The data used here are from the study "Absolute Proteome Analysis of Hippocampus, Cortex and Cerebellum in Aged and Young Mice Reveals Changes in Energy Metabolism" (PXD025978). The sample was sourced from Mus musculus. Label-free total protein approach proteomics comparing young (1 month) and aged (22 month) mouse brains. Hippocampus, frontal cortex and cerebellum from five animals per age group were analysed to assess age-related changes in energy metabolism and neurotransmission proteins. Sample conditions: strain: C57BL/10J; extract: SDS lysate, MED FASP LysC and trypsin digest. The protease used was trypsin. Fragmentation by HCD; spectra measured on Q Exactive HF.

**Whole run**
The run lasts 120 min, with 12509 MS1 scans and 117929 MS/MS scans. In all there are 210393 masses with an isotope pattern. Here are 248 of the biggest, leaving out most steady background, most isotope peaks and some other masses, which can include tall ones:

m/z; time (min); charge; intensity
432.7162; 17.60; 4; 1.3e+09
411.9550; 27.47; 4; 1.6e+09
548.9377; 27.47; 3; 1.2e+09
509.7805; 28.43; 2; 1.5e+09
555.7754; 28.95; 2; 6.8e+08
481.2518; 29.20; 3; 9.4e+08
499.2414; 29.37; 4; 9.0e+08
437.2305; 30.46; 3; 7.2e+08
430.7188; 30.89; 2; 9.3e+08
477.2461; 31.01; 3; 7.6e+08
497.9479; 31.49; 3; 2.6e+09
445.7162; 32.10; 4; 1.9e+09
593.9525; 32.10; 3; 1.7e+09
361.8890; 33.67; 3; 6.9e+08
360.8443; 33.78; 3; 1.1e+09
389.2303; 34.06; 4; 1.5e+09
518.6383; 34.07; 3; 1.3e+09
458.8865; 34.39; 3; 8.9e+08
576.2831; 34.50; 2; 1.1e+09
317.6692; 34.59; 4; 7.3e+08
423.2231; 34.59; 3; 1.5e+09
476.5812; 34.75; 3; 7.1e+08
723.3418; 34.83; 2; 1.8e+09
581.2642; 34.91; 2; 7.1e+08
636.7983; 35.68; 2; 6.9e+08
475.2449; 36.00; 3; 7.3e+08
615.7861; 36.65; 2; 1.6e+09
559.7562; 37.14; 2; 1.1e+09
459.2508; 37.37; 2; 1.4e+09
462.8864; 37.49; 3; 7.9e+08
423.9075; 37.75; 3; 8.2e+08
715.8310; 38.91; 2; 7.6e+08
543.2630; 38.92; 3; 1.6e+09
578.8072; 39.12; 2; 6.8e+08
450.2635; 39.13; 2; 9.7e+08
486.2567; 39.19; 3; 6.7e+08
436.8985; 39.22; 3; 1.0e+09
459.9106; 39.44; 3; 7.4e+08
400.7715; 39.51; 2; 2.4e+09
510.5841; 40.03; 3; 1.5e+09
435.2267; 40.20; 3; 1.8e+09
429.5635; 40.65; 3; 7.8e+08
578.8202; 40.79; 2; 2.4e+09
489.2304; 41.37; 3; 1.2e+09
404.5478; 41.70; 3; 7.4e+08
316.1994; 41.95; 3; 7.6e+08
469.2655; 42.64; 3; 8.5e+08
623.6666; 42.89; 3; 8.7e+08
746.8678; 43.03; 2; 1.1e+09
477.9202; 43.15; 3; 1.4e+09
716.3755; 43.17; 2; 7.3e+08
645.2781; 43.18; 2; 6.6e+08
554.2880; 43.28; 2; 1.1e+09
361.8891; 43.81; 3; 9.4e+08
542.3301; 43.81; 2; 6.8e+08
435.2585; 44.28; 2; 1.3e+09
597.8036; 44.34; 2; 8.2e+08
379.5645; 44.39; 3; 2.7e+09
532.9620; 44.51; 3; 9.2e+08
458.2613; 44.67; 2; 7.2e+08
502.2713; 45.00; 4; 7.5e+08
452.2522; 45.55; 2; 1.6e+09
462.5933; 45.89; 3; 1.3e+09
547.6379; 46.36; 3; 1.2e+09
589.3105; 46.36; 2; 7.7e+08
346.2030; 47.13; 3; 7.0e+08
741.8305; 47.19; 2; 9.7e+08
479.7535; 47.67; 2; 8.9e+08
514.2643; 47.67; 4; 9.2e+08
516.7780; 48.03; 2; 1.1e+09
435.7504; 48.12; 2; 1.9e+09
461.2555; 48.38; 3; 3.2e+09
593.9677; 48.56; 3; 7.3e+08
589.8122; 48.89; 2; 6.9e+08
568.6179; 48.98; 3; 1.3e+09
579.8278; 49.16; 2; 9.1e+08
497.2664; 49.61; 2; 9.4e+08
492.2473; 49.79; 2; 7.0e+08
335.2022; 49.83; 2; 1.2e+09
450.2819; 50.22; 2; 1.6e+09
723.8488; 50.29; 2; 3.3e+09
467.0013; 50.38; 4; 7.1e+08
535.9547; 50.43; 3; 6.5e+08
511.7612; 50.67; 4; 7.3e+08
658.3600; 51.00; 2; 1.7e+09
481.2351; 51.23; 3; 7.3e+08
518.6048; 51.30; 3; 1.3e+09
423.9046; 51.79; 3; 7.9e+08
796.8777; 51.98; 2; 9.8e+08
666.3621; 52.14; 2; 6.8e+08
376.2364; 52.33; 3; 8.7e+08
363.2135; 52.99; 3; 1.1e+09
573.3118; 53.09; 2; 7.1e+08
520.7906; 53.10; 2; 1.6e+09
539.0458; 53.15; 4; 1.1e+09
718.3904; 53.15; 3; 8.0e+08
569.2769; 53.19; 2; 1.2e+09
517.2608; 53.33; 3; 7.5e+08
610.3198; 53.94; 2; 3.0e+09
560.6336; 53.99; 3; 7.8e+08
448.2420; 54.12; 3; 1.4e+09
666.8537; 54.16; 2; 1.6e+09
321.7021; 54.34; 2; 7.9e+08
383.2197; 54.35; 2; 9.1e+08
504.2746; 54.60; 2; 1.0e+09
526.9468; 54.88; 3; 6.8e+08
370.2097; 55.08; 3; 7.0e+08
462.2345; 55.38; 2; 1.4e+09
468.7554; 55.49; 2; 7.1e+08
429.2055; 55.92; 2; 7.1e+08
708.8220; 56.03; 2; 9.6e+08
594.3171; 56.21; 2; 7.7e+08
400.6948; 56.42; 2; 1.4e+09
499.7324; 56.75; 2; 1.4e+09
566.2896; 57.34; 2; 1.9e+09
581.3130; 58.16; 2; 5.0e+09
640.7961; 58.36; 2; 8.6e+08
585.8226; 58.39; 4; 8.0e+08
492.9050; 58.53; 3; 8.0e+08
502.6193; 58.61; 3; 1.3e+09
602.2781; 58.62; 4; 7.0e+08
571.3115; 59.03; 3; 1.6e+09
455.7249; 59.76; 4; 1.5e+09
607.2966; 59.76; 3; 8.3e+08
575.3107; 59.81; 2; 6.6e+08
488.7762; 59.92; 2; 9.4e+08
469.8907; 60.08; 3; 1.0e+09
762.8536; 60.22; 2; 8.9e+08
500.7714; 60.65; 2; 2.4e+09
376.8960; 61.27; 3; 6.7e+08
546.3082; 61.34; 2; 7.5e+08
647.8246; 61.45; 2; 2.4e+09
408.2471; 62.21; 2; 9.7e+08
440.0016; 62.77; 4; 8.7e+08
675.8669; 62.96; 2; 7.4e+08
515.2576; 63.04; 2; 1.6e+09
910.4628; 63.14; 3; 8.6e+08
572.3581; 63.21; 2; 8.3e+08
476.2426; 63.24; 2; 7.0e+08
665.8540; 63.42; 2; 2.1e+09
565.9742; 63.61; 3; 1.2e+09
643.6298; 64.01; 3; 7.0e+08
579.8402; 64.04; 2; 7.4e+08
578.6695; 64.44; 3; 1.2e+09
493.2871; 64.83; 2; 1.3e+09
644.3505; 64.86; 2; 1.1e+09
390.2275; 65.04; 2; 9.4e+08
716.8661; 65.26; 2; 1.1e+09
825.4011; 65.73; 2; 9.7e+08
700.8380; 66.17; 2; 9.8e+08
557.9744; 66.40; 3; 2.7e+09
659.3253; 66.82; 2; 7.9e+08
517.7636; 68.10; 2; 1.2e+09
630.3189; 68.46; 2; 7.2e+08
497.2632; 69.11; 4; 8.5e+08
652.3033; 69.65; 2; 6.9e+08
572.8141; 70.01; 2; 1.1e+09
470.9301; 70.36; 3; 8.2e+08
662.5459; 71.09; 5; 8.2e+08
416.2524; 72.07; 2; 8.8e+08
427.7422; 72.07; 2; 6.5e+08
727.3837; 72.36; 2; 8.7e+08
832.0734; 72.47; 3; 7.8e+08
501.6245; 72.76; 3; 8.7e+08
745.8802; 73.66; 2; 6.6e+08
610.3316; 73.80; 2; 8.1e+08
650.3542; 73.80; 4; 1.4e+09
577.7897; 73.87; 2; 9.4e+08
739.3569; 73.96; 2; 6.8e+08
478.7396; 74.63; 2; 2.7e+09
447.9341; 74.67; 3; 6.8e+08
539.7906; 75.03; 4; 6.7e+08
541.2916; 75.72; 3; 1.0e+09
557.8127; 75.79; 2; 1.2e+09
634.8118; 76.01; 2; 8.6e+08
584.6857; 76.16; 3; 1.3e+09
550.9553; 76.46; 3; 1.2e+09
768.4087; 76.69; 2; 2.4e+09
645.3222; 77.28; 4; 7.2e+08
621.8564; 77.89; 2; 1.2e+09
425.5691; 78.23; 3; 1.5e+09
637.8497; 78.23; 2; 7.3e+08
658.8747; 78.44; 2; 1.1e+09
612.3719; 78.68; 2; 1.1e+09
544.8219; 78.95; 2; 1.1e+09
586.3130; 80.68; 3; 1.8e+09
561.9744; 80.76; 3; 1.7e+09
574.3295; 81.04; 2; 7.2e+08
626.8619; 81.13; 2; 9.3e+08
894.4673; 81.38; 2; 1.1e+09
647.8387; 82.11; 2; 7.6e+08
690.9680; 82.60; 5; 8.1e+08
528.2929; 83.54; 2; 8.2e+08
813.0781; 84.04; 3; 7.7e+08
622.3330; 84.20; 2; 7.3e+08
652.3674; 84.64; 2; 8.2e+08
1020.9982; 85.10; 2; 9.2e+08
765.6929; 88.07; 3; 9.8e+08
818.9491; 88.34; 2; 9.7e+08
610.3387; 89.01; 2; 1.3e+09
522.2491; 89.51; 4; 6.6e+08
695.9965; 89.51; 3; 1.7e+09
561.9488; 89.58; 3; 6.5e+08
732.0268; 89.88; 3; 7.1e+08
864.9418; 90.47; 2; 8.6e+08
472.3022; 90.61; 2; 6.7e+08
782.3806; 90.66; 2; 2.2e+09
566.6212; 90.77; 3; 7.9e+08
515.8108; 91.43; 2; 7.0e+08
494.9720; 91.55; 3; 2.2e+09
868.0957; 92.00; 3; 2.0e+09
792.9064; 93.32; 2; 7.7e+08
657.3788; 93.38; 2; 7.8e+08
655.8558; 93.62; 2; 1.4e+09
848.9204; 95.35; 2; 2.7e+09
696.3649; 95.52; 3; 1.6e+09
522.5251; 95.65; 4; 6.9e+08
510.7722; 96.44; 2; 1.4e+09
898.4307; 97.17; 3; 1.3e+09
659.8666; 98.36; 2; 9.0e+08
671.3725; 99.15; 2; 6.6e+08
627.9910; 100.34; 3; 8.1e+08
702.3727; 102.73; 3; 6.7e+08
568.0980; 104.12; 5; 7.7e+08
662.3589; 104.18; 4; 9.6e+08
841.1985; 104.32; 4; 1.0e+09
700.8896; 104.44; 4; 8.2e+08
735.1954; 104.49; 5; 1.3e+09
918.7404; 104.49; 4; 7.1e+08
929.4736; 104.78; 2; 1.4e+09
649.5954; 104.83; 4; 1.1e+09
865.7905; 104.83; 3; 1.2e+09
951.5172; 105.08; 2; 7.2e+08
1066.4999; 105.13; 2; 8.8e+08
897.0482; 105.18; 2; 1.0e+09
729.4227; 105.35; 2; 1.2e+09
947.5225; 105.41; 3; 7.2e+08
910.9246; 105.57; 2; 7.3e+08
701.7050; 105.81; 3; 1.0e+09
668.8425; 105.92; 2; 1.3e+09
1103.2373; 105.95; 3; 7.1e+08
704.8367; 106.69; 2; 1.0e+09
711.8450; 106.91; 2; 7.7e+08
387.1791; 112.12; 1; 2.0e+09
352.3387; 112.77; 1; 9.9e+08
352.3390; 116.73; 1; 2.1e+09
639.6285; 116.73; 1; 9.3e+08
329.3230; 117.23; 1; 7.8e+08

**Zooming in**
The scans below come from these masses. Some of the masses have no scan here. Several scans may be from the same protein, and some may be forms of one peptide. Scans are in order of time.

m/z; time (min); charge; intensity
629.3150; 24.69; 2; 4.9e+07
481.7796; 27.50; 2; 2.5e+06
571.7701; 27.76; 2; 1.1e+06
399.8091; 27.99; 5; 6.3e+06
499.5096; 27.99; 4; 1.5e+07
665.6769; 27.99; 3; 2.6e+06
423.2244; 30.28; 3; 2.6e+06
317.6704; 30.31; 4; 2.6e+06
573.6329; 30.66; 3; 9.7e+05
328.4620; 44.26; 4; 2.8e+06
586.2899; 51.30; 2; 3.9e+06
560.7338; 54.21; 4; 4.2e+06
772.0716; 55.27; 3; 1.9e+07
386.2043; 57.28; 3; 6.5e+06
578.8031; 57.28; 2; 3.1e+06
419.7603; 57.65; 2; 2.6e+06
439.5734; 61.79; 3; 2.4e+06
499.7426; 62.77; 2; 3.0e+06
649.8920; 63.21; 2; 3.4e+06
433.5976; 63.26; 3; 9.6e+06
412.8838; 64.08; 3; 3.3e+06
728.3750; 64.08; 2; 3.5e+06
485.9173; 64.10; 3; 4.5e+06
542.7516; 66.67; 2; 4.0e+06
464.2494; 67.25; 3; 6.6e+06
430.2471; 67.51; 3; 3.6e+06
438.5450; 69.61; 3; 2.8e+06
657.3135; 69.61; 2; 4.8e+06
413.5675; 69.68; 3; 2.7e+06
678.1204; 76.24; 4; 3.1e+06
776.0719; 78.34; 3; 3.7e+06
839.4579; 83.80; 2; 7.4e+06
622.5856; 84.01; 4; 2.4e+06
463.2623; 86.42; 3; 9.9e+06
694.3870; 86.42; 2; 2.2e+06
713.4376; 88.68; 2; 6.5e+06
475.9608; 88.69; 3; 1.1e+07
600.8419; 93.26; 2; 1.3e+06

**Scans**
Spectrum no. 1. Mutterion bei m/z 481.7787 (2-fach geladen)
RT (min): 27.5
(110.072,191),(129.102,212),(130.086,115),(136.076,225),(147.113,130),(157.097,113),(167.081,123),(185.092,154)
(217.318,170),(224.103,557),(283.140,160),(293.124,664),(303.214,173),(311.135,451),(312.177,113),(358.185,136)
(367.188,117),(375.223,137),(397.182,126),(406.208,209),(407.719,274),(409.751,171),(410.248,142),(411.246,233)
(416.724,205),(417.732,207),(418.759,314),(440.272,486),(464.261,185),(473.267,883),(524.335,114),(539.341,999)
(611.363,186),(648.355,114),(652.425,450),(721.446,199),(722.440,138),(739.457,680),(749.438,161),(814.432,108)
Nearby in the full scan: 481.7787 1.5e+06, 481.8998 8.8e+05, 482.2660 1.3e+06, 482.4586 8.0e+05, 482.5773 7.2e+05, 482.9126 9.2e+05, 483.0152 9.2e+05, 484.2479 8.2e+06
Best candidate: no reliable match

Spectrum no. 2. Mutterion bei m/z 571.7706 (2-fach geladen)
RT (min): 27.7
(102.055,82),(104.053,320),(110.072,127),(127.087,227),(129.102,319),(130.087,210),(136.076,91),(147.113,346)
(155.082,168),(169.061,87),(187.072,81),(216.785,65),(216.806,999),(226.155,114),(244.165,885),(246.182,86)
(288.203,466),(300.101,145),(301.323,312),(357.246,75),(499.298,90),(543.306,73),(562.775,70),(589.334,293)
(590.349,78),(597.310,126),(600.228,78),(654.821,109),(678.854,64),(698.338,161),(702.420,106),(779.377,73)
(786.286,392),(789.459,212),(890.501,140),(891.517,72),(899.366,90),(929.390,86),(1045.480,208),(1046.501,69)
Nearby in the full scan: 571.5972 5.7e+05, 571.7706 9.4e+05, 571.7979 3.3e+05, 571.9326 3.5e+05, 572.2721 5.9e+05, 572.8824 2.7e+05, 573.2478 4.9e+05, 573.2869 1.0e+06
Best candidate: PGSNEDADIPK
Confidence: 99%
Protein: Thioredoxin-like protein 1 (Txnl1, Q8CDN6)
Peak labels: 102.055 is E immonium; 127.087 is a2; 129.102 is y1-18; 130.087 is y1-17; 147.113 is y1; 155.082 is b2; 226.155 is y2-18; 244.165 is y2; 357.246 is y3; 543.306 is y5; 562.775 is precursor-18^2; 600.228 is b6; 786.286 is b8; 899.366 is b9; 1045.480 is y10

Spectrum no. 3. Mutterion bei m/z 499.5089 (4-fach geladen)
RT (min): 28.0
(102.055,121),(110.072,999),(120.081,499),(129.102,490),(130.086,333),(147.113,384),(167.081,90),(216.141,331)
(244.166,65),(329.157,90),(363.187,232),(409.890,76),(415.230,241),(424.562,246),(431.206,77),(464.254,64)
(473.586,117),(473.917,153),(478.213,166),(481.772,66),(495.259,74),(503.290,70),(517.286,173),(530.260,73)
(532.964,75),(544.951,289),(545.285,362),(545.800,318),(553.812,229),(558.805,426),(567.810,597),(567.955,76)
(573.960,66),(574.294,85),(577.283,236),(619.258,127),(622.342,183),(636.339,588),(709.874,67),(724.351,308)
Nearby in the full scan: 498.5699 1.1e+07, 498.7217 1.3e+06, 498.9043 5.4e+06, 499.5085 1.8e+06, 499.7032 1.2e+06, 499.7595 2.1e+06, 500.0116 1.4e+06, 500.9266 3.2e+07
Best candidate: GRDVHRAGIATHFVDSEK
Confidence: 99%
Protein: 3-hydroxyisobutyryl-CoA hydrolase, mitochondrial (Hibch, Q8QZS1)
Peak labels: 102.055 is E immonium; 110.072 is H immonium; 120.081 is F immonium; 129.102 is y1-18; 130.086 is y1-17; 147.113 is y1; 329.157 is b3; 363.187 is y3; 424.562 is b12^3; 431.206 is y7^2; 473.586 is b13^3; 473.917 is b13^3 isotope; 478.213 is y4; 481.772 is b9^2; 517.286 is b10^2; 544.951 is b15^3; 545.285 is b15^3 isotope; 558.805 is b11-18^2; 567.810 is b11^2; 573.960 is b16^3; 574.294 is b16^3 isotope; 577.283 is y5; 636.339 is b12^2; 709.874 is b13^2; 724.351 is y6

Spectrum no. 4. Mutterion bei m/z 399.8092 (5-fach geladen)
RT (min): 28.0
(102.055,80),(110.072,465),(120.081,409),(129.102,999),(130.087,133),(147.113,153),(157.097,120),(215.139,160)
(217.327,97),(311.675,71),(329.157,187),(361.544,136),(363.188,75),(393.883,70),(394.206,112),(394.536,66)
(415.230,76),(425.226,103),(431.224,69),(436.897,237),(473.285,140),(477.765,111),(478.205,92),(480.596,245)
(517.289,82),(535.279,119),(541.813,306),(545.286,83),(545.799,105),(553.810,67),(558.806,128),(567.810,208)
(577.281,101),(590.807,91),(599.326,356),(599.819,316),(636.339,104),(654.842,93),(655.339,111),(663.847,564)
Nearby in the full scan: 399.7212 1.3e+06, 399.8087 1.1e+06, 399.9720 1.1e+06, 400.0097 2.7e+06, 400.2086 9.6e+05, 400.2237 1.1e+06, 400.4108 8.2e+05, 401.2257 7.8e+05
The same neutral mass as scan 3, at another charge and at about the same time. Shared peaks include scan 3's b3, b10^2, b11^2, b12^2, y1, y3 and y5.
Best candidate: GRDVHRAGIATHFVDSEK
Confidence: 99%
Protein: 3-hydroxyisobutyryl-CoA hydrolase, mitochondrial (Hibch, Q8QZS1)
Peak labels: 102.055 is E immonium; 110.072 is H immonium; 120.081 is F immonium; 129.102 is y1-18; 130.087 is y1-17; 147.113 is y1; 329.157 is b3; 363.188 is y3; 425.226 is b8^2; 517.289 is b10^2; 558.806 is b11-18^2; 567.810 is b11^2; 577.281 is y5; 636.339 is b12^2

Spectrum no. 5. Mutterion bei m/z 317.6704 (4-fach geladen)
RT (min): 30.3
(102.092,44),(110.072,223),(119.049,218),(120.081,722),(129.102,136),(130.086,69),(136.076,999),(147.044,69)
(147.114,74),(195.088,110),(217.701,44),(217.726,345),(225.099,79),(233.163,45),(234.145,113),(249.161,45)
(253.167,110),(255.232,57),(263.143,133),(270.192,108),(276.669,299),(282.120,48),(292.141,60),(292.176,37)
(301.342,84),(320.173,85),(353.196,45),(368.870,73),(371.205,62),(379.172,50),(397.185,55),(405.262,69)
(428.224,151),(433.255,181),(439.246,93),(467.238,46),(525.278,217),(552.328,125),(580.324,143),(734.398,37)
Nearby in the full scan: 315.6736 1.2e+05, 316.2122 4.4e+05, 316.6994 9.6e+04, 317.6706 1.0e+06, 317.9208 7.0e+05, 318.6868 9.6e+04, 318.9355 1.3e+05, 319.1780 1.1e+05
Best candidate: YIRYFPGHSK
Confidence: 99%
Protein: WD repeat-containing protein 82 (Wdr82, Q8BFQ4)
Peak labels: 110.072 is H immonium; 120.081 is F immonium; 129.102 is y1-18; 130.086 is y1-17; 136.076 is Y immonium; 147.114 is y1; 195.088 is int(GH); 225.099 is int(HS); 234.145 is y2; 249.161 is a2; 263.143 is y5^2; 270.192 is int(IR); 282.120 is int(GHS); 292.141 is int(PGH); 292.176 is int(RY-28); 320.173 is int(RY); 353.196 is y3-18; 368.870 is y9^3; 371.205 is y3; 379.172 is int(PGHS); 405.262 is a3; 428.224 is y4; 433.255 is b3; 467.238 is int(RYF); 525.278 is y5; 580.324 is int(IRYF)

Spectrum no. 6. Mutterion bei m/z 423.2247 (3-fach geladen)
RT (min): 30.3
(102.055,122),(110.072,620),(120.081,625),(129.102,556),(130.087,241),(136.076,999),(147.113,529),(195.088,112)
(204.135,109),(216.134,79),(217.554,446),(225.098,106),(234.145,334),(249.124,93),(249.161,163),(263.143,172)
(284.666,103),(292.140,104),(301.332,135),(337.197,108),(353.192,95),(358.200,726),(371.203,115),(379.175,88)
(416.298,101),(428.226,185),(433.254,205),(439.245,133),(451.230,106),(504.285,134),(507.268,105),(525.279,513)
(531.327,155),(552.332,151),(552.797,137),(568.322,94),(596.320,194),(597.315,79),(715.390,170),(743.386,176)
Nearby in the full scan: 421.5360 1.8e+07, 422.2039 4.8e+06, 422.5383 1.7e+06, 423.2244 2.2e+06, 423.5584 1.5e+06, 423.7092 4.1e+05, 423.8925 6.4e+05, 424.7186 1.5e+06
Same neutral mass as scan 5, at another charge and at about the same time. Recurring here: that scan's b3, y1, y2, y3, y4, y5 and y5^2.
Best candidate: YIRYFPGHSK
Confidence: 99%
Protein: WD repeat-containing protein 82 (Wdr82, Q8BFQ4)
Peak labels: 110.072 is H immonium; 120.081 is F immonium; 129.102 is y1-18; 130.087 is y1-17; 136.076 is Y immonium; 147.113 is y1; 195.088 is int(GH); 216.134 is y2-18; 225.098 is int(HS); 234.145 is y2; 249.161 is a2; 263.143 is y5^2; 292.140 is int(PGH); 353.192 is y3-18; 371.203 is y3; 379.175 is int(PGHS); 428.226 is y4; 433.254 is b3; 507.268 is y5-18; 525.279 is y5; 552.797 is y9^2; 568.322 is a4; 596.320 is b4; 715.390 is a5; 743.386 is b5

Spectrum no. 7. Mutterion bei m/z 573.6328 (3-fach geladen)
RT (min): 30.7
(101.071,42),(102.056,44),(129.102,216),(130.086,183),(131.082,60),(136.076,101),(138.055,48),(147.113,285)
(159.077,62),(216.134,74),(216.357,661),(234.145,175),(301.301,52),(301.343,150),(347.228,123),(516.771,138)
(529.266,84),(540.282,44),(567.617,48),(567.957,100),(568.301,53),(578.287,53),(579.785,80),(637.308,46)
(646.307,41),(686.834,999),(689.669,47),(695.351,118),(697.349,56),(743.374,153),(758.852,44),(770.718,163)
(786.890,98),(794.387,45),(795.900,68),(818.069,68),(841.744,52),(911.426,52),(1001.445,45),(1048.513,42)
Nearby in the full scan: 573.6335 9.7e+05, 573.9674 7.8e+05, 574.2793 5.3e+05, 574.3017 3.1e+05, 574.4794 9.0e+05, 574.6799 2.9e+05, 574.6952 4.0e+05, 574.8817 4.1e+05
Best candidate: RYPSQPRGDTVDLSK
Confidence: 90%
Protein: Alpha-N-acetylglucosaminidase (Naglu, O88325)
Peak labels: 101.071 is Q immonium; 129.102 is y1-18; 130.086 is y1-17; 136.076 is Y immonium; 147.113 is y1; 216.134 is y2-18; 234.145 is y2; 347.228 is y3; 529.266 is b9^2; 567.957 is precursor-17^3; 579.785 is b10^2; 686.834 is b12^2; 743.374 is b13^2; 786.890 is b14^2

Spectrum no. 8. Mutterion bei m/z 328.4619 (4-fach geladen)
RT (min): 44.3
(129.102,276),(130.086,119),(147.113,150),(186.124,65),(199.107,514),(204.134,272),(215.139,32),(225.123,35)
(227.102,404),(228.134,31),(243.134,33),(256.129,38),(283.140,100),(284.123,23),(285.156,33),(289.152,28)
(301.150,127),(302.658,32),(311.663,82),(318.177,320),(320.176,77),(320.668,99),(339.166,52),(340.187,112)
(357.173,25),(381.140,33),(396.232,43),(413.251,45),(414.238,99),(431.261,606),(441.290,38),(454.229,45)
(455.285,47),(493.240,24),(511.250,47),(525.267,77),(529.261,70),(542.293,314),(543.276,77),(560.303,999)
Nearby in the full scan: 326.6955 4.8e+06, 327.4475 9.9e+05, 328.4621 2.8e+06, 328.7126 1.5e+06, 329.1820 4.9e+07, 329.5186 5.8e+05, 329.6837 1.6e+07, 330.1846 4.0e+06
Best candidate: LRAARLVEIAAK
Confidence: 60%
Protein: Peroxisomal acyl-coenzyme A oxidase 1 (Acox1, Q9R0H0), if the peptide is right
Peak labels: 129.102 is y1-18; 130.086 is y1-17; 147.113 is y1; 441.290 is y8-18^2; 455.285 is b8^2

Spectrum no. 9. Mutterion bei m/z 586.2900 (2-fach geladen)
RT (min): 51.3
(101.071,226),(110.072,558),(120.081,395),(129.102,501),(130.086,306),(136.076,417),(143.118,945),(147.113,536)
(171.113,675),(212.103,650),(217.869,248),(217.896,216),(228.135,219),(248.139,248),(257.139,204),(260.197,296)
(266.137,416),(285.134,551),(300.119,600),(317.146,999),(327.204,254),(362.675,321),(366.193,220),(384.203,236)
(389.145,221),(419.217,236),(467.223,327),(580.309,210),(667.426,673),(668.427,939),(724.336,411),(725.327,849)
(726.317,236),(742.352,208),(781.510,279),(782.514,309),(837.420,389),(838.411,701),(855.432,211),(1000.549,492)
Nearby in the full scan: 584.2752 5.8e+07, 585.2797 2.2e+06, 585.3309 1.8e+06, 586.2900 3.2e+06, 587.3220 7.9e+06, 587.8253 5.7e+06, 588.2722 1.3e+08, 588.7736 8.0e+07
Best candidate: QFISHELPNS
Confidence: 60%
Protein: Alpha/beta hydrolase domain-containing protein 17C (Abhd17c, Q8VCV1), if the peptide is right
Peak labels: 101.071 is a1; 110.072 is H immonium; 120.081 is F immonium; 248.139 is a2; 300.119 is y3-17; 317.146 is y3; 362.675 is b6-18^2; 419.217 is b7-18^2; 467.223 is int(ISHE); 724.336 is b6-18; 725.327 is b6-17; 742.352 is b6; 837.420 is b7-18; 838.411 is b7-17; 855.432 is b7

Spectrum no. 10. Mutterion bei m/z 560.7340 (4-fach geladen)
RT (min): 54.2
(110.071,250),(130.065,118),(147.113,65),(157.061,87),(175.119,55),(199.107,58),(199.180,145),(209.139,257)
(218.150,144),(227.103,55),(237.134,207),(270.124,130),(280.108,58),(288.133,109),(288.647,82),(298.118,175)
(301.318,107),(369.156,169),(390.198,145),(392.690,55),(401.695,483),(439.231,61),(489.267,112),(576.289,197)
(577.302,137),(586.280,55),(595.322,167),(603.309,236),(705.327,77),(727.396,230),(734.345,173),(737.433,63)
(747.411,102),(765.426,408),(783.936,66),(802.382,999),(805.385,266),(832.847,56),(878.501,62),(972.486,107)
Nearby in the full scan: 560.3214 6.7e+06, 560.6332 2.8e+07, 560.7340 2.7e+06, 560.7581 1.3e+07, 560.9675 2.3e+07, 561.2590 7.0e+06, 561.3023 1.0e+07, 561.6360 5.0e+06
Best candidate: AGCECLNESDEHGFDNCLRK
Confidence: 60%
Protein: Thioredoxin-like protein 1 (Txnl1, Q8CDN6), if the peptide is right
Peak labels: 110.071 is H immonium; 147.113 is y1
Probable second peptide in the scan: HVLSGTLGIPEHTYR/3 at m/z 560.63, with 175.119 is y1; 237.134 is b2; 439.231 is y3; 576.289 is y4; 595.322 is b6; 705.327 is y5; 765.426 is b8; 802.382 is y6; 972.486 is y8

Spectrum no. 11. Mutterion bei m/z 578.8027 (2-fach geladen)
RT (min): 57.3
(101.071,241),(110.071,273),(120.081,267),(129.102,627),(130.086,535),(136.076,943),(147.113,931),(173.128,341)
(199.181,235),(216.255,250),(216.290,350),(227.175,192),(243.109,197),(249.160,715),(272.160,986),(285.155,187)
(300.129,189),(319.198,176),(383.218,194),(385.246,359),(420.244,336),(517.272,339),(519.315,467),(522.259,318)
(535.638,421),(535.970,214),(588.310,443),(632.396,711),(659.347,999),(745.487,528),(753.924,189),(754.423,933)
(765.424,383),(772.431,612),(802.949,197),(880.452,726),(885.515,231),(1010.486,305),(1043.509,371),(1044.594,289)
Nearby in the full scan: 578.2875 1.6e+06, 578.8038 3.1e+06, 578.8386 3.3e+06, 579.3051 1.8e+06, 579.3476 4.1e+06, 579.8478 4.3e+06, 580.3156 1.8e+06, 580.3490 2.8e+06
Best candidate: LYDLRSFDK
Confidence: 99%
Protein: WD repeat-containing protein 82 (Wdr82, Q8BFQ4)
Peak labels: 120.081 is F immonium; 129.102 is y1-18; 130.086 is y1-17; 136.076 is Y immonium; 147.113 is y1; 249.160 is a2; 383.218 is y6^2; 522.259 is y8^2; 765.424 is y6; 880.452 is y7; 1010.486 is b8; 1043.509 is y8
Probable second peptide in the scan: TGLLIAAGGGGAAK/2 at m/z 578.84, with 272.160 is b3; 385.246 is b4; 517.272 is y7; 588.310 is y8; 659.347 is y9; 772.431 is y10; 885.515 is y11

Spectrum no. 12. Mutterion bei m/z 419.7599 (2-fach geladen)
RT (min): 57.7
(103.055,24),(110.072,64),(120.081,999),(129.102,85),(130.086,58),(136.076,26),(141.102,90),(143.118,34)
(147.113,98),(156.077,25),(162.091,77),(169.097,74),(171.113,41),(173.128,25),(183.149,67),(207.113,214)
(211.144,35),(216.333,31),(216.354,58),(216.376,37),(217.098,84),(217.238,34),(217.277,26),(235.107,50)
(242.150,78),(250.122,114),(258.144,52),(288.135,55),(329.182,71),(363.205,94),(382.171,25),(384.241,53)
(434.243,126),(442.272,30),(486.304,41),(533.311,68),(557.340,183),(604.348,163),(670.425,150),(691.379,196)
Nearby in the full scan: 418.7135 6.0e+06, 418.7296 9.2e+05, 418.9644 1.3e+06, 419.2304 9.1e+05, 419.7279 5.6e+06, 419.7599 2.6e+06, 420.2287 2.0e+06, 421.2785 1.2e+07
Best candidate: APALTPIR
Confidence: 85%
Protein: Lipolysis-stimulated lipoprotein receptor (Lsr, Q99KG5)
Peak labels: 141.102 is a2; 169.097 is b2; 384.241 is y7^2; 486.304 is y4; 533.311 is b6-18; 670.425 is y6
Probable second peptide in the scan: FSAVALCK/2 at m/z 419.73, with 147.113 is y1; 235.107 is b2; 250.122 is y2; 363.205 is y3; 434.243 is y4; 604.348 is y6; 691.379 is y7

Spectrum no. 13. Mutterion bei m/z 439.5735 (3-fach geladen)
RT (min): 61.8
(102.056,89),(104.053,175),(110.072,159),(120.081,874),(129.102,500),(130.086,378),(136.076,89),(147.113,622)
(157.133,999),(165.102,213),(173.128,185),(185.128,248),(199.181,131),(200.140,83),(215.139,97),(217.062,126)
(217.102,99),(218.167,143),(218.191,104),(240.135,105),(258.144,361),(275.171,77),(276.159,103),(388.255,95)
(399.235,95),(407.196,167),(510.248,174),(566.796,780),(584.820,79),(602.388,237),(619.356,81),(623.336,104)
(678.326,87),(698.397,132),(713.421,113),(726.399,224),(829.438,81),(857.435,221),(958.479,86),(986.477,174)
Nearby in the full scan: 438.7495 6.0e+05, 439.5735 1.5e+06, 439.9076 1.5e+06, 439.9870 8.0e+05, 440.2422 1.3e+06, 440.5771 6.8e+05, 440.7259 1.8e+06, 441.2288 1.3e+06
Best candidate: unidentified

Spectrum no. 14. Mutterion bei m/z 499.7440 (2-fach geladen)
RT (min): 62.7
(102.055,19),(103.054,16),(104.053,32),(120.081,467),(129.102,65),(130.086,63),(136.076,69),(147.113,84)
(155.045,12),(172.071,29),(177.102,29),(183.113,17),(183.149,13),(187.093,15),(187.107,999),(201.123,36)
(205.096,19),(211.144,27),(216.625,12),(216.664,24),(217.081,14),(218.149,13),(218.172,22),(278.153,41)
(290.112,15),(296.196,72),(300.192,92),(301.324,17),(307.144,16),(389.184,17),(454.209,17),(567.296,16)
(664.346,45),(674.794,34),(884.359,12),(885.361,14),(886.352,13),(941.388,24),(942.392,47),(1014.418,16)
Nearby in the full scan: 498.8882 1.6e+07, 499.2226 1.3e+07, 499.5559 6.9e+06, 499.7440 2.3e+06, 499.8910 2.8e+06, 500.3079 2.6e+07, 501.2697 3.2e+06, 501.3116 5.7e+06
Best candidate: GNYPLFGCK
Confidence: 99%
Protein: mRNA cap guanine-N(7) methyltransferase (Rnmt, Q9D0L8)
Peak labels: 120.081 is F immonium; 129.102 is y1-18; 130.086 is y1-17; 136.076 is Y immonium; 147.113 is y1; 155.045 is b2-17; 172.071 is b2; 290.112 is y3-17; 307.144 is y3; 454.209 is y4; 567.296 is y5; 664.346 is y6

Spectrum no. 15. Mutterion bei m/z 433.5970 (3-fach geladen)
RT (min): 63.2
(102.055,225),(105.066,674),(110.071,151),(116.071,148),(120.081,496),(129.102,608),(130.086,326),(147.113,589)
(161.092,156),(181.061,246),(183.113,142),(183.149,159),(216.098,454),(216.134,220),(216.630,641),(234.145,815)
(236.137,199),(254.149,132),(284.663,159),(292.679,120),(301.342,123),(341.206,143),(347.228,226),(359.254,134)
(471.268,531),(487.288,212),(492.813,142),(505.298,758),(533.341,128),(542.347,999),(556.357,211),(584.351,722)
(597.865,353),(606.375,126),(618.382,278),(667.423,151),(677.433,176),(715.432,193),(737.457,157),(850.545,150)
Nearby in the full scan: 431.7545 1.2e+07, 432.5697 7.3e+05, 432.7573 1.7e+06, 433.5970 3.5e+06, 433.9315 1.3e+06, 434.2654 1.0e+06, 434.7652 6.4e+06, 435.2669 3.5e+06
Best candidate: SQVRLPLGTLSK
Confidence: 99%
Protein: mRNA cap guanine-N(7) methyltransferase (Rnmt, Q9D0L8)
Peak labels: 129.102 is y1-18; 130.086 is y1-17; 147.113 is y1; 216.098 is b2; 216.134 is y2-18; 234.145 is y2; 236.137 is b4^2; 292.679 is b5^2; 341.206 is b6^2; 347.228 is y3; 471.268 is b4; 487.288 is y5-18; 492.813 is y9^2; 505.298 is y5; 533.341 is y10-18^2; 542.347 is y10^2; 556.357 is a5; 584.351 is b5; 597.865 is y11-17^2; 606.375 is y11^2; 618.382 is y6; 715.432 is y7

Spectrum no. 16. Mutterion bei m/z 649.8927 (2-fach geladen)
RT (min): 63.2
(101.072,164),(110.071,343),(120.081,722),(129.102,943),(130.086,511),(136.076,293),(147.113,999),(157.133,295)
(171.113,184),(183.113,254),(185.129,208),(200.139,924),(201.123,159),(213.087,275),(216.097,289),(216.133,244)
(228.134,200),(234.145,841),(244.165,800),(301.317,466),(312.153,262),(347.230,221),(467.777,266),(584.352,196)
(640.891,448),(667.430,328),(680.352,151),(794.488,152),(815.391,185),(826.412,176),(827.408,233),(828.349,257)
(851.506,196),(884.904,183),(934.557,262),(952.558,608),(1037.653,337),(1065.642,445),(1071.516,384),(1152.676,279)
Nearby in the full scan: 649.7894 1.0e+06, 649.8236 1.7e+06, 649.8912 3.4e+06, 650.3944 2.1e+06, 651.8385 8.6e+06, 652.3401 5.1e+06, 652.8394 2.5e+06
The same neutral mass as scan 15, in a different charge state and at about the same time. Recurring here: scan 15's b2, b5, y1, y2 and y3.
Best candidate: SQVRLPLGTLSK
Confidence: 99%
Protein: mRNA cap guanine-N(7) methyltransferase (Rnmt, Q9D0L8)
Peak labels: 101.072 is Q immonium; 129.102 is y1-18; 130.086 is y1-17; 147.113 is y1; 171.113 is int(LG); 183.113 is int(LS-18); 200.139 is int(QV-28); 201.123 is int(LS); 216.097 is b2; 216.133 is y2-18; 228.134 is int(QV); 234.145 is y2; 347.230 is y3; 467.777 is b9-18^2; 584.352 is b5; 640.891 is precursor-18^2; 794.488 is b7; 851.506 is b8; 952.558 is b9; 1037.653 is a10; 1065.642 is b10; 1152.676 is b11

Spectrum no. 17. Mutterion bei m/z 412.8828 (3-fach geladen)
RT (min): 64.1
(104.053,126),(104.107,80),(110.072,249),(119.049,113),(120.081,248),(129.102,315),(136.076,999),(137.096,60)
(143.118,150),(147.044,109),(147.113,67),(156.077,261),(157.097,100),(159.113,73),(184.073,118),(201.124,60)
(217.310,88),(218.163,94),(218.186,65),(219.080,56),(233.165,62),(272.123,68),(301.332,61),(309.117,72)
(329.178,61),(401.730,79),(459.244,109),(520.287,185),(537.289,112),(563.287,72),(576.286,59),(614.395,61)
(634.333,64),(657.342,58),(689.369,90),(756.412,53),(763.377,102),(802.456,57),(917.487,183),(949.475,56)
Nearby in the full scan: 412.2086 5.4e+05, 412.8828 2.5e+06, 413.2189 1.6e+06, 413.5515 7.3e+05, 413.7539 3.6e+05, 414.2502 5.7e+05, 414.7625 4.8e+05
Best candidate: YGVDLIRYTH
Confidence: 99%
Protein: WD repeat-containing protein 82 (Wdr82, Q8BFQ4)
Peak labels: 110.072 is H immonium; 129.102 is int(GV-28); 136.076 is Y immonium; 156.077 is y1; 157.097 is int(GV); 272.123 is int(GVD); 401.730 is y6^2; 459.244 is y7^2; 537.289 is y9^2; 576.286 is y4; 689.369 is y5; 802.456 is y6; 917.487 is y7

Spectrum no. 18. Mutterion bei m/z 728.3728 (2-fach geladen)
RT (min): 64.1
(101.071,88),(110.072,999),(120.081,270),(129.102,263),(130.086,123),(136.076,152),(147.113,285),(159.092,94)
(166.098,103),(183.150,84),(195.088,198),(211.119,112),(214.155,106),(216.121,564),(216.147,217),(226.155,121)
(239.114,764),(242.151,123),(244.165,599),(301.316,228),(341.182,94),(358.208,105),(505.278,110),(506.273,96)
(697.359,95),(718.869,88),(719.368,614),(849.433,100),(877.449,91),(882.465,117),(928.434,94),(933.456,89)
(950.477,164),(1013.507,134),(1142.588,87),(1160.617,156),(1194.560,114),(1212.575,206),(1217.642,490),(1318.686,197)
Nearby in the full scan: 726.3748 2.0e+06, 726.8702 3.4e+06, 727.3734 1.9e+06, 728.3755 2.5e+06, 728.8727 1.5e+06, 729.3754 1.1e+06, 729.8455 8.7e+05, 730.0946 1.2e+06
Best candidate: HTGPITCLQFNPK
Confidence: 99%
Protein: WD repeat-containing protein 82 (Wdr82, Q8BFQ4)
Peak labels: 101.071 is Q immonium; 110.072 is H immonium; 120.081 is F immonium; 129.102 is y1-18; 130.086 is y1-17; 147.113 is y1; 211.119 is a2; 214.155 is int(LQ-28); 226.155 is y2-18; 239.114 is b2; 242.151 is int(LQ); 244.165 is y2; 341.182 is y3-17; 358.208 is y3; 505.278 is y4; 506.273 is b5; 719.368 is precursor-18^2; 849.433 is y7; 933.456 is b9-18; 950.477 is y8; 1160.617 is y10; 1194.560 is b11-18; 1212.575 is b11; 1217.642 is y11; 1318.686 is y12

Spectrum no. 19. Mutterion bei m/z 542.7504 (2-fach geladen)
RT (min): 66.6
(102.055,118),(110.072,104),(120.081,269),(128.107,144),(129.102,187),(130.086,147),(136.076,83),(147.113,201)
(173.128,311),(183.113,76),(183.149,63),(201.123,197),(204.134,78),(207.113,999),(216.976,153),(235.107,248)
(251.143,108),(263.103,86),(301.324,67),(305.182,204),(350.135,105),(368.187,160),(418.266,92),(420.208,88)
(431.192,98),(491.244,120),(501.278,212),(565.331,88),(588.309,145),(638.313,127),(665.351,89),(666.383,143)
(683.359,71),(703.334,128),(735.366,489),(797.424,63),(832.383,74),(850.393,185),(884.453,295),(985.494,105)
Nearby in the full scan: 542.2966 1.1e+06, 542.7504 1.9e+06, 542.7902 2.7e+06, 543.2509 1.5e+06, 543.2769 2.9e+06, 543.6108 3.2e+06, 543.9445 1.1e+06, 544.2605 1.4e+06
Best candidate: SFDPFADASK
Confidence: 99%
Protein: Eukaryotic translation initiation factor 1 (Eif1, P48024)
Peak labels: 120.081 is F immonium; 129.102 is y1-18; 130.086 is y1-17; 147.113 is y1; 207.113 is a2; 235.107 is b2; 263.103 is int(FD); 305.182 is y3; 350.135 is b3; 368.187 is y7^2; 420.208 is y4; 431.192 is int(DPFA); 491.244 is y5; 638.313 is y6; 735.366 is y7; 832.383 is y8-18; 850.393 is y8

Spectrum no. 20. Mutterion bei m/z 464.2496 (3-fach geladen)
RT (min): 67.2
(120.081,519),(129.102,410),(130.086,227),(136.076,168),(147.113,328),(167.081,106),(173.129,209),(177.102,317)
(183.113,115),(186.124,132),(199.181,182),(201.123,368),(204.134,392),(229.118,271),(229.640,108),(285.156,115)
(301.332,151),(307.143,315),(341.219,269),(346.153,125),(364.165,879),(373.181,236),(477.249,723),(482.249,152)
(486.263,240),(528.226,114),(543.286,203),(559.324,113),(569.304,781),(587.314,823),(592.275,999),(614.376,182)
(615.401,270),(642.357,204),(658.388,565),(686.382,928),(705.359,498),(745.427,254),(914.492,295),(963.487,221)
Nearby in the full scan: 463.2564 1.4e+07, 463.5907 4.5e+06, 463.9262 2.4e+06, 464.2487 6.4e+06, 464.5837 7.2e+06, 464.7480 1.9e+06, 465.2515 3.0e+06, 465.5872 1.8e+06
Best candidate: TRDITVLDLGCGK
Confidence: 99%
Protein: mRNA cap guanine-N(7) methyltransferase (Rnmt, Q9D0L8)
Peak labels: 129.102 is y1-18; 130.086 is y1-17; 147.113 is y1; 173.129 is int(TV-28); 183.113 is int(TV-18); 186.124 is y2-18; 201.123 is int(TV); 204.134 is y2; 229.118 is int(DI); 285.156 is b5-18^2; 307.143 is y3; 346.153 is y4-18; 364.165 is y4; 373.181 is b3; 477.249 is y5; 486.263 is b4; 559.324 is a5; 569.304 is b5-18; 587.314 is b5; 592.275 is y6; 658.388 is a6; 686.382 is b6; 705.359 is y7; 914.492 is b8

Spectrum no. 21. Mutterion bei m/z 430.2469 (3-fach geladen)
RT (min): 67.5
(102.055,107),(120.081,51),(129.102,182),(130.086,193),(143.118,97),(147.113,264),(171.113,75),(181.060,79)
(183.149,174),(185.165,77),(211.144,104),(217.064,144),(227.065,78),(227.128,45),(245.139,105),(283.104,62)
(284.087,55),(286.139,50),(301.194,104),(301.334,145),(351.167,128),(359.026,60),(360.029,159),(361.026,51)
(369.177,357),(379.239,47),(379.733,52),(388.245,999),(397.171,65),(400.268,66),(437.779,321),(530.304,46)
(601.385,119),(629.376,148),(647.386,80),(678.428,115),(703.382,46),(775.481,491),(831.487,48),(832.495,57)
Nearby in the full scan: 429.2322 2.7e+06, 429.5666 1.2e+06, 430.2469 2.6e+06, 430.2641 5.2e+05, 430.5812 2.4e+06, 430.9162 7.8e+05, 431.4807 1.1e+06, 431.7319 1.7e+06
Best candidate: EDGIVPLRYVK
Confidence: 90%
Protein: Thioredoxin-like protein 1 (Txnl1, Q8CDN6)
Peak labels: 102.055 is a1; 129.102 is y1-18; 130.086 is y1-17; 143.118 is int(GI-28); 147.113 is y1; 171.113 is int(GI); 183.149 is int(PL-28); 211.144 is int(PL); 227.065 is b2-18; 284.087 is b3-18; 286.139 is int(DGI); 379.733 is y6-17^2; 388.245 is y6^2; 397.171 is b4-18; 437.779 is y7^2; 530.304 is int(PLRY); 629.376 is int(PLRYV); 678.428 is y5; 775.481 is y6

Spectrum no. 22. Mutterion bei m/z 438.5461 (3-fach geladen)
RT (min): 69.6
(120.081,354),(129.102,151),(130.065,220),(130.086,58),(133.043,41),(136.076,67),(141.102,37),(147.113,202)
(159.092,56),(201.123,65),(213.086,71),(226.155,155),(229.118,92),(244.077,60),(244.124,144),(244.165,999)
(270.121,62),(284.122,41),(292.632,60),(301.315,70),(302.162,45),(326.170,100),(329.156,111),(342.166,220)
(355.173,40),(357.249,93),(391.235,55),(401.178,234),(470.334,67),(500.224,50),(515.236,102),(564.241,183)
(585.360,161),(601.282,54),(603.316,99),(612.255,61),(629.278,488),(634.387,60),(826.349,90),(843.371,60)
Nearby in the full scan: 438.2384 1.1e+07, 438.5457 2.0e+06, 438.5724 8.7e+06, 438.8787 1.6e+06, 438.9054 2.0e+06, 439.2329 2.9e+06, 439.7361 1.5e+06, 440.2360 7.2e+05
Best candidate: REDYFPDLMK
Confidence: 99%
Protein: Actin-histidine N-methyltransferase (Setd3, Q91WC0)
Peak labels: 120.081 is F immonium; 129.102 is y1-18; 130.086 is y1-17; 136.076 is Y immonium; 147.113 is y1; 302.162 is y5^2; 326.170 is int(PDL); 391.235 is y3; 401.178 is b3; 564.241 is b4; 603.316 is y5
Probable second peptide in the scan: GRDWNVDLIPK/3 at m/z 438.24, with 244.165 is y2; 329.156 is b3; 357.249 is y3; 470.334 is y4; 515.236 is b4; 585.360 is y5; 629.278 is b5; 843.371 is b7

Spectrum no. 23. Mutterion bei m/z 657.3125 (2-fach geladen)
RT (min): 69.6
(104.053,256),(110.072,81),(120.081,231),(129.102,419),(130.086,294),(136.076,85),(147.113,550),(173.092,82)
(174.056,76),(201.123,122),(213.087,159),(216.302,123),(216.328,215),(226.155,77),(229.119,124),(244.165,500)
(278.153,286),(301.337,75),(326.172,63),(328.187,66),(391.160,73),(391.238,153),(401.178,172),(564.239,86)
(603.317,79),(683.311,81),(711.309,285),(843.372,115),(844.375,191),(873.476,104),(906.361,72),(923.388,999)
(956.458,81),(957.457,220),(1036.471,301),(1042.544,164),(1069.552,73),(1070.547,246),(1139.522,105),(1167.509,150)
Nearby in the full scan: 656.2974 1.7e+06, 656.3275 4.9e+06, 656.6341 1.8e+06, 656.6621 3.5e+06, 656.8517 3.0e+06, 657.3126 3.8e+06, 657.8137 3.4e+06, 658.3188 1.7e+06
Same neutral mass as scan 22, in a different charge state and at about the same time. The peaks in common include that scan's b3, b4, y1, y3 and y5.
Best candidate: REDYFPDLMK
Confidence: 99%
Protein: Actin-histidine N-methyltransferase (Setd3, Q91WC0)
Peak labels: 104.053 is M immonium; 120.081 is F immonium; 129.102 is y1-18; 130.086 is y1-17; 136.076 is Y immonium; 147.113 is y1; 201.123 is int(DL-28); 213.087 is int(PD); 229.119 is int(DL); 278.153 is y2; 326.172 is int(PDL); 391.238 is y3; 401.178 is b3; 564.239 is b4; 603.317 is y5; 683.311 is a5; 711.309 is b5; 906.361 is b7-17; 923.388 is b7; 1036.471 is b8; 1139.522 is a9; 1167.509 is b9

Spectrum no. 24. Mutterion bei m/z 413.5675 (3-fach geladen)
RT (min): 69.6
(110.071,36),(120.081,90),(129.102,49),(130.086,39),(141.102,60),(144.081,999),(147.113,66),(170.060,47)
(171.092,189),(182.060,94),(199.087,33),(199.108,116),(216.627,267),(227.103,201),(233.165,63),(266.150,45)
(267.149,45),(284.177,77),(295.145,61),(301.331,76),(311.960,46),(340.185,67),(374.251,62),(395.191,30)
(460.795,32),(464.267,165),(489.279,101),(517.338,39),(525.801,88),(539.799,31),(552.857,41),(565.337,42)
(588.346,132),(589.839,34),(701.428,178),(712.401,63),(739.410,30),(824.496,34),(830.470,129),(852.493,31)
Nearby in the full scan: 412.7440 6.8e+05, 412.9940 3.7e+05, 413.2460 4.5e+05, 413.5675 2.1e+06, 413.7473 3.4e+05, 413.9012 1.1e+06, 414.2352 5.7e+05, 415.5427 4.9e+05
Best candidate: none found

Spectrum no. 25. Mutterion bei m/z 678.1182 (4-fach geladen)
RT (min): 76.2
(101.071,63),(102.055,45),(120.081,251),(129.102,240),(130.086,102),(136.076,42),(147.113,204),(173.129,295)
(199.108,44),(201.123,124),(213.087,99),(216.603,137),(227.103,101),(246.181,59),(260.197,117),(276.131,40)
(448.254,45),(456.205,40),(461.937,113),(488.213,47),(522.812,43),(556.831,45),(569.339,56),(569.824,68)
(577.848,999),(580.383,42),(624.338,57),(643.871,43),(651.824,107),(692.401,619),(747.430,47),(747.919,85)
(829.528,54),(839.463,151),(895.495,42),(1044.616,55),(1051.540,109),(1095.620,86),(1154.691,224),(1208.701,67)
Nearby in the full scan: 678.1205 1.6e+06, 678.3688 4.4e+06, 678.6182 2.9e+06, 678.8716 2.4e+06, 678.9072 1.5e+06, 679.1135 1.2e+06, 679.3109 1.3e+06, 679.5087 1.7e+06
Best candidate: VGVKPVGSDPDFQPELSGAGSRLAVVK
Confidence: 90%
Protein: Thioredoxin-like protein 1 (Txnl1, Q8CDN6)
Peak labels: 101.071 is Q immonium; 102.055 is E immonium; 120.081 is F immonium; 129.102 is a2; 130.086 is y1-17; 147.113 is y1; 173.129 is y3^2; 199.108 is int(PE-28); 201.123 is int(LS); 213.087 is int(DP); 227.103 is int(PE); 246.181 is y2; 461.937 is y14^3; 488.213 is int(PDFQ); 522.812 is y11^2; 580.383 is b6; 624.338 is y18^3; 643.871 is y13^2; 692.401 is y14^2; 747.430 is y15-18^2; 747.919 is y15-17^2; 829.528 is y8; 839.463 is b9; 1044.616 is y11; 1051.540 is b11

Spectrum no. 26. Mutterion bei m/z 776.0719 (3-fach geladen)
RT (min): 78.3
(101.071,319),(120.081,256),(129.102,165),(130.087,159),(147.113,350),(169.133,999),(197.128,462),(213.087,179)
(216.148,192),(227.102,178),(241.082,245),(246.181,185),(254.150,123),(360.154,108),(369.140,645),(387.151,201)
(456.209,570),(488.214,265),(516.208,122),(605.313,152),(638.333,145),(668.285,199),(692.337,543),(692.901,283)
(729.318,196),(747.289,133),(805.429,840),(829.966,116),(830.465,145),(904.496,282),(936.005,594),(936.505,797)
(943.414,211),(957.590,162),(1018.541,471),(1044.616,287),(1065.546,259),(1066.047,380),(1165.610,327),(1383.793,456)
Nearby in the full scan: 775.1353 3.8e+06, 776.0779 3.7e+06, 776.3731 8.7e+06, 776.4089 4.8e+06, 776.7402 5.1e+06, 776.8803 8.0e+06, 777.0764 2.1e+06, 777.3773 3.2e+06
Compared with scan 25, this peptide measures about 383.25 Da lighter. The peaks in common include scan 25's y1, y2 and y11. Moved by the same mass: that scan's b6 to 197.128 (b2 here), b9 to 456.209 (b5 here), b11 to 668.285 (b7 here).
Best candidate: PVGSDPDFQPELSGAGSRLAVVK
Confidence: 90%
Protein: Thioredoxin-like protein 1 (Txnl1, Q8CDN6)
Peak labels: 101.071 is Q immonium; 120.081 is F immonium; 129.102 is y1-18; 130.087 is y1-17; 147.113 is y1; 169.133 is a2; 197.128 is b2; 213.087 is int(DP); 227.102 is int(PE); 246.181 is y2; 254.150 is b3; 360.154 is int(PDF); 456.209 is b5; 488.214 is int(PDFQ); 668.285 is b7; 829.966 is y16^2; 830.465 is y16^2 isotope; 936.005 is y18^2; 936.505 is y18^2 isotope; 943.414 is b9; 957.590 is y10; 1044.616 is y11; 1065.546 is y21^2; 1066.047 is y21^2 isotope; 1383.793 is y14

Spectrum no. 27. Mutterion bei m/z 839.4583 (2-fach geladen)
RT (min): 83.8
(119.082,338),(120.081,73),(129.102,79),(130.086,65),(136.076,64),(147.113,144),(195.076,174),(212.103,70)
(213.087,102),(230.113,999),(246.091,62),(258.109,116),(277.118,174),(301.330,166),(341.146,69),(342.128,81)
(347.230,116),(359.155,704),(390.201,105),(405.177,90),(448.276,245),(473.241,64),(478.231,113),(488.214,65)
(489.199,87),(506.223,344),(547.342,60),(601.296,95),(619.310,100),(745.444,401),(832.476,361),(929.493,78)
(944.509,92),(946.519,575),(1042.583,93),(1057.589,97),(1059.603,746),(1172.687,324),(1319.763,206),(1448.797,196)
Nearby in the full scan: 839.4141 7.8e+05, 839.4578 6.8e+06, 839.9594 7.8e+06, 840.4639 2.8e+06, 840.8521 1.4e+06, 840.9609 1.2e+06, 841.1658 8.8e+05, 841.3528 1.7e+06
Best candidate: TQEFILNSPTVTSIK
Confidence: 99%
Protein: Peroxisomal acyl-coenzyme A oxidase 1 (Acox1, Q9R0H0)
Peak labels: 120.081 is F immonium; 129.102 is y1-18; 130.086 is y1-17; 147.113 is y1; 212.103 is b2-18; 213.087 is b2-17; 230.113 is b2; 258.109 is int(QE); 277.118 is int(EF); 341.146 is b3-18; 342.128 is b3-17; 347.230 is y3; 359.155 is b3; 390.201 is int(EFI); 405.177 is int(QEF); 448.276 is y4; 478.231 is a4; 488.214 is b4-18; 489.199 is b4-17; 506.223 is b4; 547.342 is y5; 601.296 is b5-18; 619.310 is b5; 745.444 is y7; 832.476 is y8; 929.493 is y9-17; 946.519 is y9; 1042.583 is y10-17; 1059.603 is y10; 1172.687 is y11; 1319.763 is y12; 1448.797 is y13

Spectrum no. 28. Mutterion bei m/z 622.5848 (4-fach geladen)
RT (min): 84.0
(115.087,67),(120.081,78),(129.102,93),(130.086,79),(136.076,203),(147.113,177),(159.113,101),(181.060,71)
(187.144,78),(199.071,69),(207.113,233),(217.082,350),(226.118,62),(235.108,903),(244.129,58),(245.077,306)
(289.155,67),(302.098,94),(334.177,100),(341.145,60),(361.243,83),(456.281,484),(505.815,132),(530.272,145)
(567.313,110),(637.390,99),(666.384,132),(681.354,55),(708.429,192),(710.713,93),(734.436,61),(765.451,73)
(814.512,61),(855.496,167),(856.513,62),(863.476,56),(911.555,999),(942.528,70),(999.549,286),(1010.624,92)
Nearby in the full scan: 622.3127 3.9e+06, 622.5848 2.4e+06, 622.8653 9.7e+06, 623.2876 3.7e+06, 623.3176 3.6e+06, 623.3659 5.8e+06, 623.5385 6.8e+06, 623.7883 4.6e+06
Best candidate: unidentified
A peptide near this m/z would explain some peaks: DEGSFAYLTIK/2 at m/z 622.31, with 147.113 is y1; 245.077 is b2; 302.098 is b3; 361.243 is y3; 637.390 is y5; 708.429 is y6; 855.496 is y7; 942.528 is y8; 999.549 is y9

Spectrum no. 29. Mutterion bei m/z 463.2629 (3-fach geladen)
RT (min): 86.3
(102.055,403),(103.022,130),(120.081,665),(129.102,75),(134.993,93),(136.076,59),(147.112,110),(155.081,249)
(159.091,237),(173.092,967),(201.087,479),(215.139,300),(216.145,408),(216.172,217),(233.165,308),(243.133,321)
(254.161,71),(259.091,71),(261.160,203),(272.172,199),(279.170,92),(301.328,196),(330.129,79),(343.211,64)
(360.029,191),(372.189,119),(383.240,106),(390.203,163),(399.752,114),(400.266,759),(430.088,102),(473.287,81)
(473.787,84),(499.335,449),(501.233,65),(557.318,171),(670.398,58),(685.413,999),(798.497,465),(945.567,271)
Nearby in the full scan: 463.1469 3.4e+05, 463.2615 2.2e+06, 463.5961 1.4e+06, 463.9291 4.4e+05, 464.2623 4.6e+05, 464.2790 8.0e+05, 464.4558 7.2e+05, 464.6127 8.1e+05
Best candidate: AEELFLWVPRK
Confidence: 99%
Protein: Actin-histidine N-methyltransferase (Setd3, Q91WC0)
Peak labels: 102.055 is E immonium; 120.081 is F immonium; 129.102 is y1-18; 147.112 is y1; 159.091 is W immonium; 173.092 is a2; 201.087 is b2; 215.139 is int(EL-28); 233.165 is int(LF-28); 243.133 is int(EL); 254.161 is int(PR); 259.091 is int(EE); 261.160 is int(LF); 330.129 is b3; 343.211 is y5^2; 372.189 is int(ELF-18); 383.240 is y3-17; 390.203 is int(ELF); 399.752 is y6^2; 400.266 is y3; 473.287 is y7^2; 473.787 is y7^2 isotope; 499.335 is y4; 685.413 is y5; 798.497 is y6; 945.567 is y7

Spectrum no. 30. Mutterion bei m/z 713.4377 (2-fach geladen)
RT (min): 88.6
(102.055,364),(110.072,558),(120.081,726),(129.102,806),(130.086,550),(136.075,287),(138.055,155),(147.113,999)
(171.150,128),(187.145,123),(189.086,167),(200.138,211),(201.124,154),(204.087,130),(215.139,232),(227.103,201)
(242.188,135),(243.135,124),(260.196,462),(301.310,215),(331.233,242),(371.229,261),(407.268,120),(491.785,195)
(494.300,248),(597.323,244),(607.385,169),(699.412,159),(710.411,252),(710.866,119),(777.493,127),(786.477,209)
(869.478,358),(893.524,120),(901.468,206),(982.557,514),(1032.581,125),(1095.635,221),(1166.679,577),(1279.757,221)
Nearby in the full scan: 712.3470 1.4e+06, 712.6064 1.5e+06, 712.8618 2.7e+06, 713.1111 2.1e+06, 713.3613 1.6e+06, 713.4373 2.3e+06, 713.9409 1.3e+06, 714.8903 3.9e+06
Best candidate: LRVLEEELLALK
Confidence: 90%
Protein: 3-hydroxyisobutyryl-CoA hydrolase, mitochondrial (Hibch, Q8QZS1)
Peak labels: 102.055 is E immonium; 129.102 is y1-18; 130.086 is y1-17; 147.113 is y1; 242.188 is y2-18; 260.196 is y2; 331.233 is y3; 491.785 is b8^2; 869.478 is b7; 982.557 is b8; 1095.635 is b9; 1166.679 is b10; 1279.757 is b11

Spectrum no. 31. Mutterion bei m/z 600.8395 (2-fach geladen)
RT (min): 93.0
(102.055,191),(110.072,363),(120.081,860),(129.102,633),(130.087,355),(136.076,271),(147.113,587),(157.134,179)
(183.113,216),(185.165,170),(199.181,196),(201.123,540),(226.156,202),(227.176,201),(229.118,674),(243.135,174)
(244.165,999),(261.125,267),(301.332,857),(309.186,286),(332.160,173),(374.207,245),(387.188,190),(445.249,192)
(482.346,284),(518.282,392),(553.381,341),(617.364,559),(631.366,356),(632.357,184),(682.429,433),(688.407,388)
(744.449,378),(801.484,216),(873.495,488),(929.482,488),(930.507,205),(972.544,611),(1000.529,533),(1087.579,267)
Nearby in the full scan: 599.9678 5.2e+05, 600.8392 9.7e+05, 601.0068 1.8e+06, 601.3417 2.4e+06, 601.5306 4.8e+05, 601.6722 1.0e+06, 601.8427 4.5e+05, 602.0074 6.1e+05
Best candidate: LDVEIILEEK
Confidence: 99%
Protein: mRNA cap guanine-N(7) methyltransferase (Rnmt, Q9D0L8)
Peak labels: 102.055 is E immonium; 129.102 is y1-18; 130.087 is y1-17; 147.113 is y1; 201.123 is a2; 229.118 is b2; 387.188 is y3-18; 518.282 is y4; 631.366 is y5; 744.449 is y6; 873.495 is y7; 1087.579 is y9
Probable second peptide in the scan: RLLVAESCGALAPYLPK/3 at m/z 601.01, with 244.165 is y2; 482.346 is b4; 553.381 is b5; 617.364 is y5; 682.429 is b6; 688.407 is y6; 801.484 is y7; 929.482 is b9; 1000.529 is b10

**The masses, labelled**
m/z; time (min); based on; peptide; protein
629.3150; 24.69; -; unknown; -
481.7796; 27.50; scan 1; unknown; -
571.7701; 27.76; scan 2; PGSNEDADIPK; Txnl1
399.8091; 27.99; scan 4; GRDVHRAGIATHFVDSEK; Hibch
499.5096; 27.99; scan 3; GRDVHRAGIATHFVDSEK; Hibch
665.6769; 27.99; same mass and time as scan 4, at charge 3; GRDVHRAGIATHFVDSEK; Hibch
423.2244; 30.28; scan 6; YIRYFPGHSK; Wdr82
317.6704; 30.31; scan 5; YIRYFPGHSK; Wdr82
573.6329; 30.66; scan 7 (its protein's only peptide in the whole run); RYPSQPRGDTVDLSK; Naglu (rests on one peptide)
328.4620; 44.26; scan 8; LRAARLVEIAAK (uncertain); Acox1, if the peptide is right
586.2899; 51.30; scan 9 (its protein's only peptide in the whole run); QFISHELPNS (uncertain); Abhd17c, if the peptide is right (rests on one peptide)
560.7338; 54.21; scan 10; AGCECLNESDEHGFDNCLRK (uncertain); Txnl1, if the peptide is right
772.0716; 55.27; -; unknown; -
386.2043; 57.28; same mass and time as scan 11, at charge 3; LYDLRSFDK; Wdr82
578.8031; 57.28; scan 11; LYDLRSFDK; Wdr82
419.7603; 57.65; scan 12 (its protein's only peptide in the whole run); APALTPIR; Lsr (rests on one peptide)
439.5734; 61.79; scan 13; unknown; -
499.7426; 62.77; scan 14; GNYPLFGCK; Rnmt
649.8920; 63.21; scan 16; SQVRLPLGTLSK; Rnmt
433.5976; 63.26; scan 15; SQVRLPLGTLSK; Rnmt
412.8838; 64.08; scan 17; YGVDLIRYTH; Wdr82
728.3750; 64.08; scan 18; HTGPITCLQFNPK; Wdr82
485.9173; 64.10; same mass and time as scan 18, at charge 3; HTGPITCLQFNPK; Wdr82
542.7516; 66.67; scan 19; SFDPFADASK; Eif1
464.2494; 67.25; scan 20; TRDITVLDLGCGK; Rnmt
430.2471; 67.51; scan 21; EDGIVPLRYVK; Txnl1
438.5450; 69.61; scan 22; REDYFPDLMK; Setd3
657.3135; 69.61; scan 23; REDYFPDLMK; Setd3
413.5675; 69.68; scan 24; unknown; -
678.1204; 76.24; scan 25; VGVKPVGSDPDFQPELSGAGSRLAVVK; Txnl1
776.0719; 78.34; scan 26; PVGSDPDFQPELSGAGSRLAVVK; Txnl1
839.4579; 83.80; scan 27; TQEFILNSPTVTSIK; Acox1
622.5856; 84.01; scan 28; unknown; -
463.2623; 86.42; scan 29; AEELFLWVPRK; Setd3
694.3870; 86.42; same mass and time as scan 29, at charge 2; AEELFLWVPRK; Setd3
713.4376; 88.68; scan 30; LRVLEEELLALK; Hibch
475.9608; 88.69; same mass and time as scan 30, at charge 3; LRVLEEELLALK; Hibch
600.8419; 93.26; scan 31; LDVEIILEEK; Rnmt

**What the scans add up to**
- Scans 2, 21, 25 and 26: 4 peptides of Thioredoxin-like protein 1 (Txnl1, Q8CDN6). These scans cover residues 2-28, 111-121 and 227-237 of its 289 residues. Scan 10 may belong here too.
- Scans 3, 4 and 30: 2 peptides of 3-hydroxyisobutyryl-CoA hydrolase, mitochondrial (Hibch, Q8QZS1). These scans cover residues 203-232 of its 385 residues.
- Scans 5, 6, 11, 17 and 18: 4 peptides of WD repeat-containing protein 82 (Wdr82, Q8BFQ4). These scans cover residues 64-73, 99-108, 173-181 and 281-293 of its 313 residues.
- Scans 14, 15, 16, 20 and 31: 4 peptides of mRNA cap guanine-N(7) methyltransferase (Rnmt, Q9D0L8). These scans cover residues 71-80, 185-197, 338-346 and 436-447 of its 465 residues.
- Scans 22, 23 and 29: 2 peptides of Actin-histidine N-methyltransferase (Setd3, Q91WC0). These scans cover residues 75-84 and 116-126 of its 594 residues.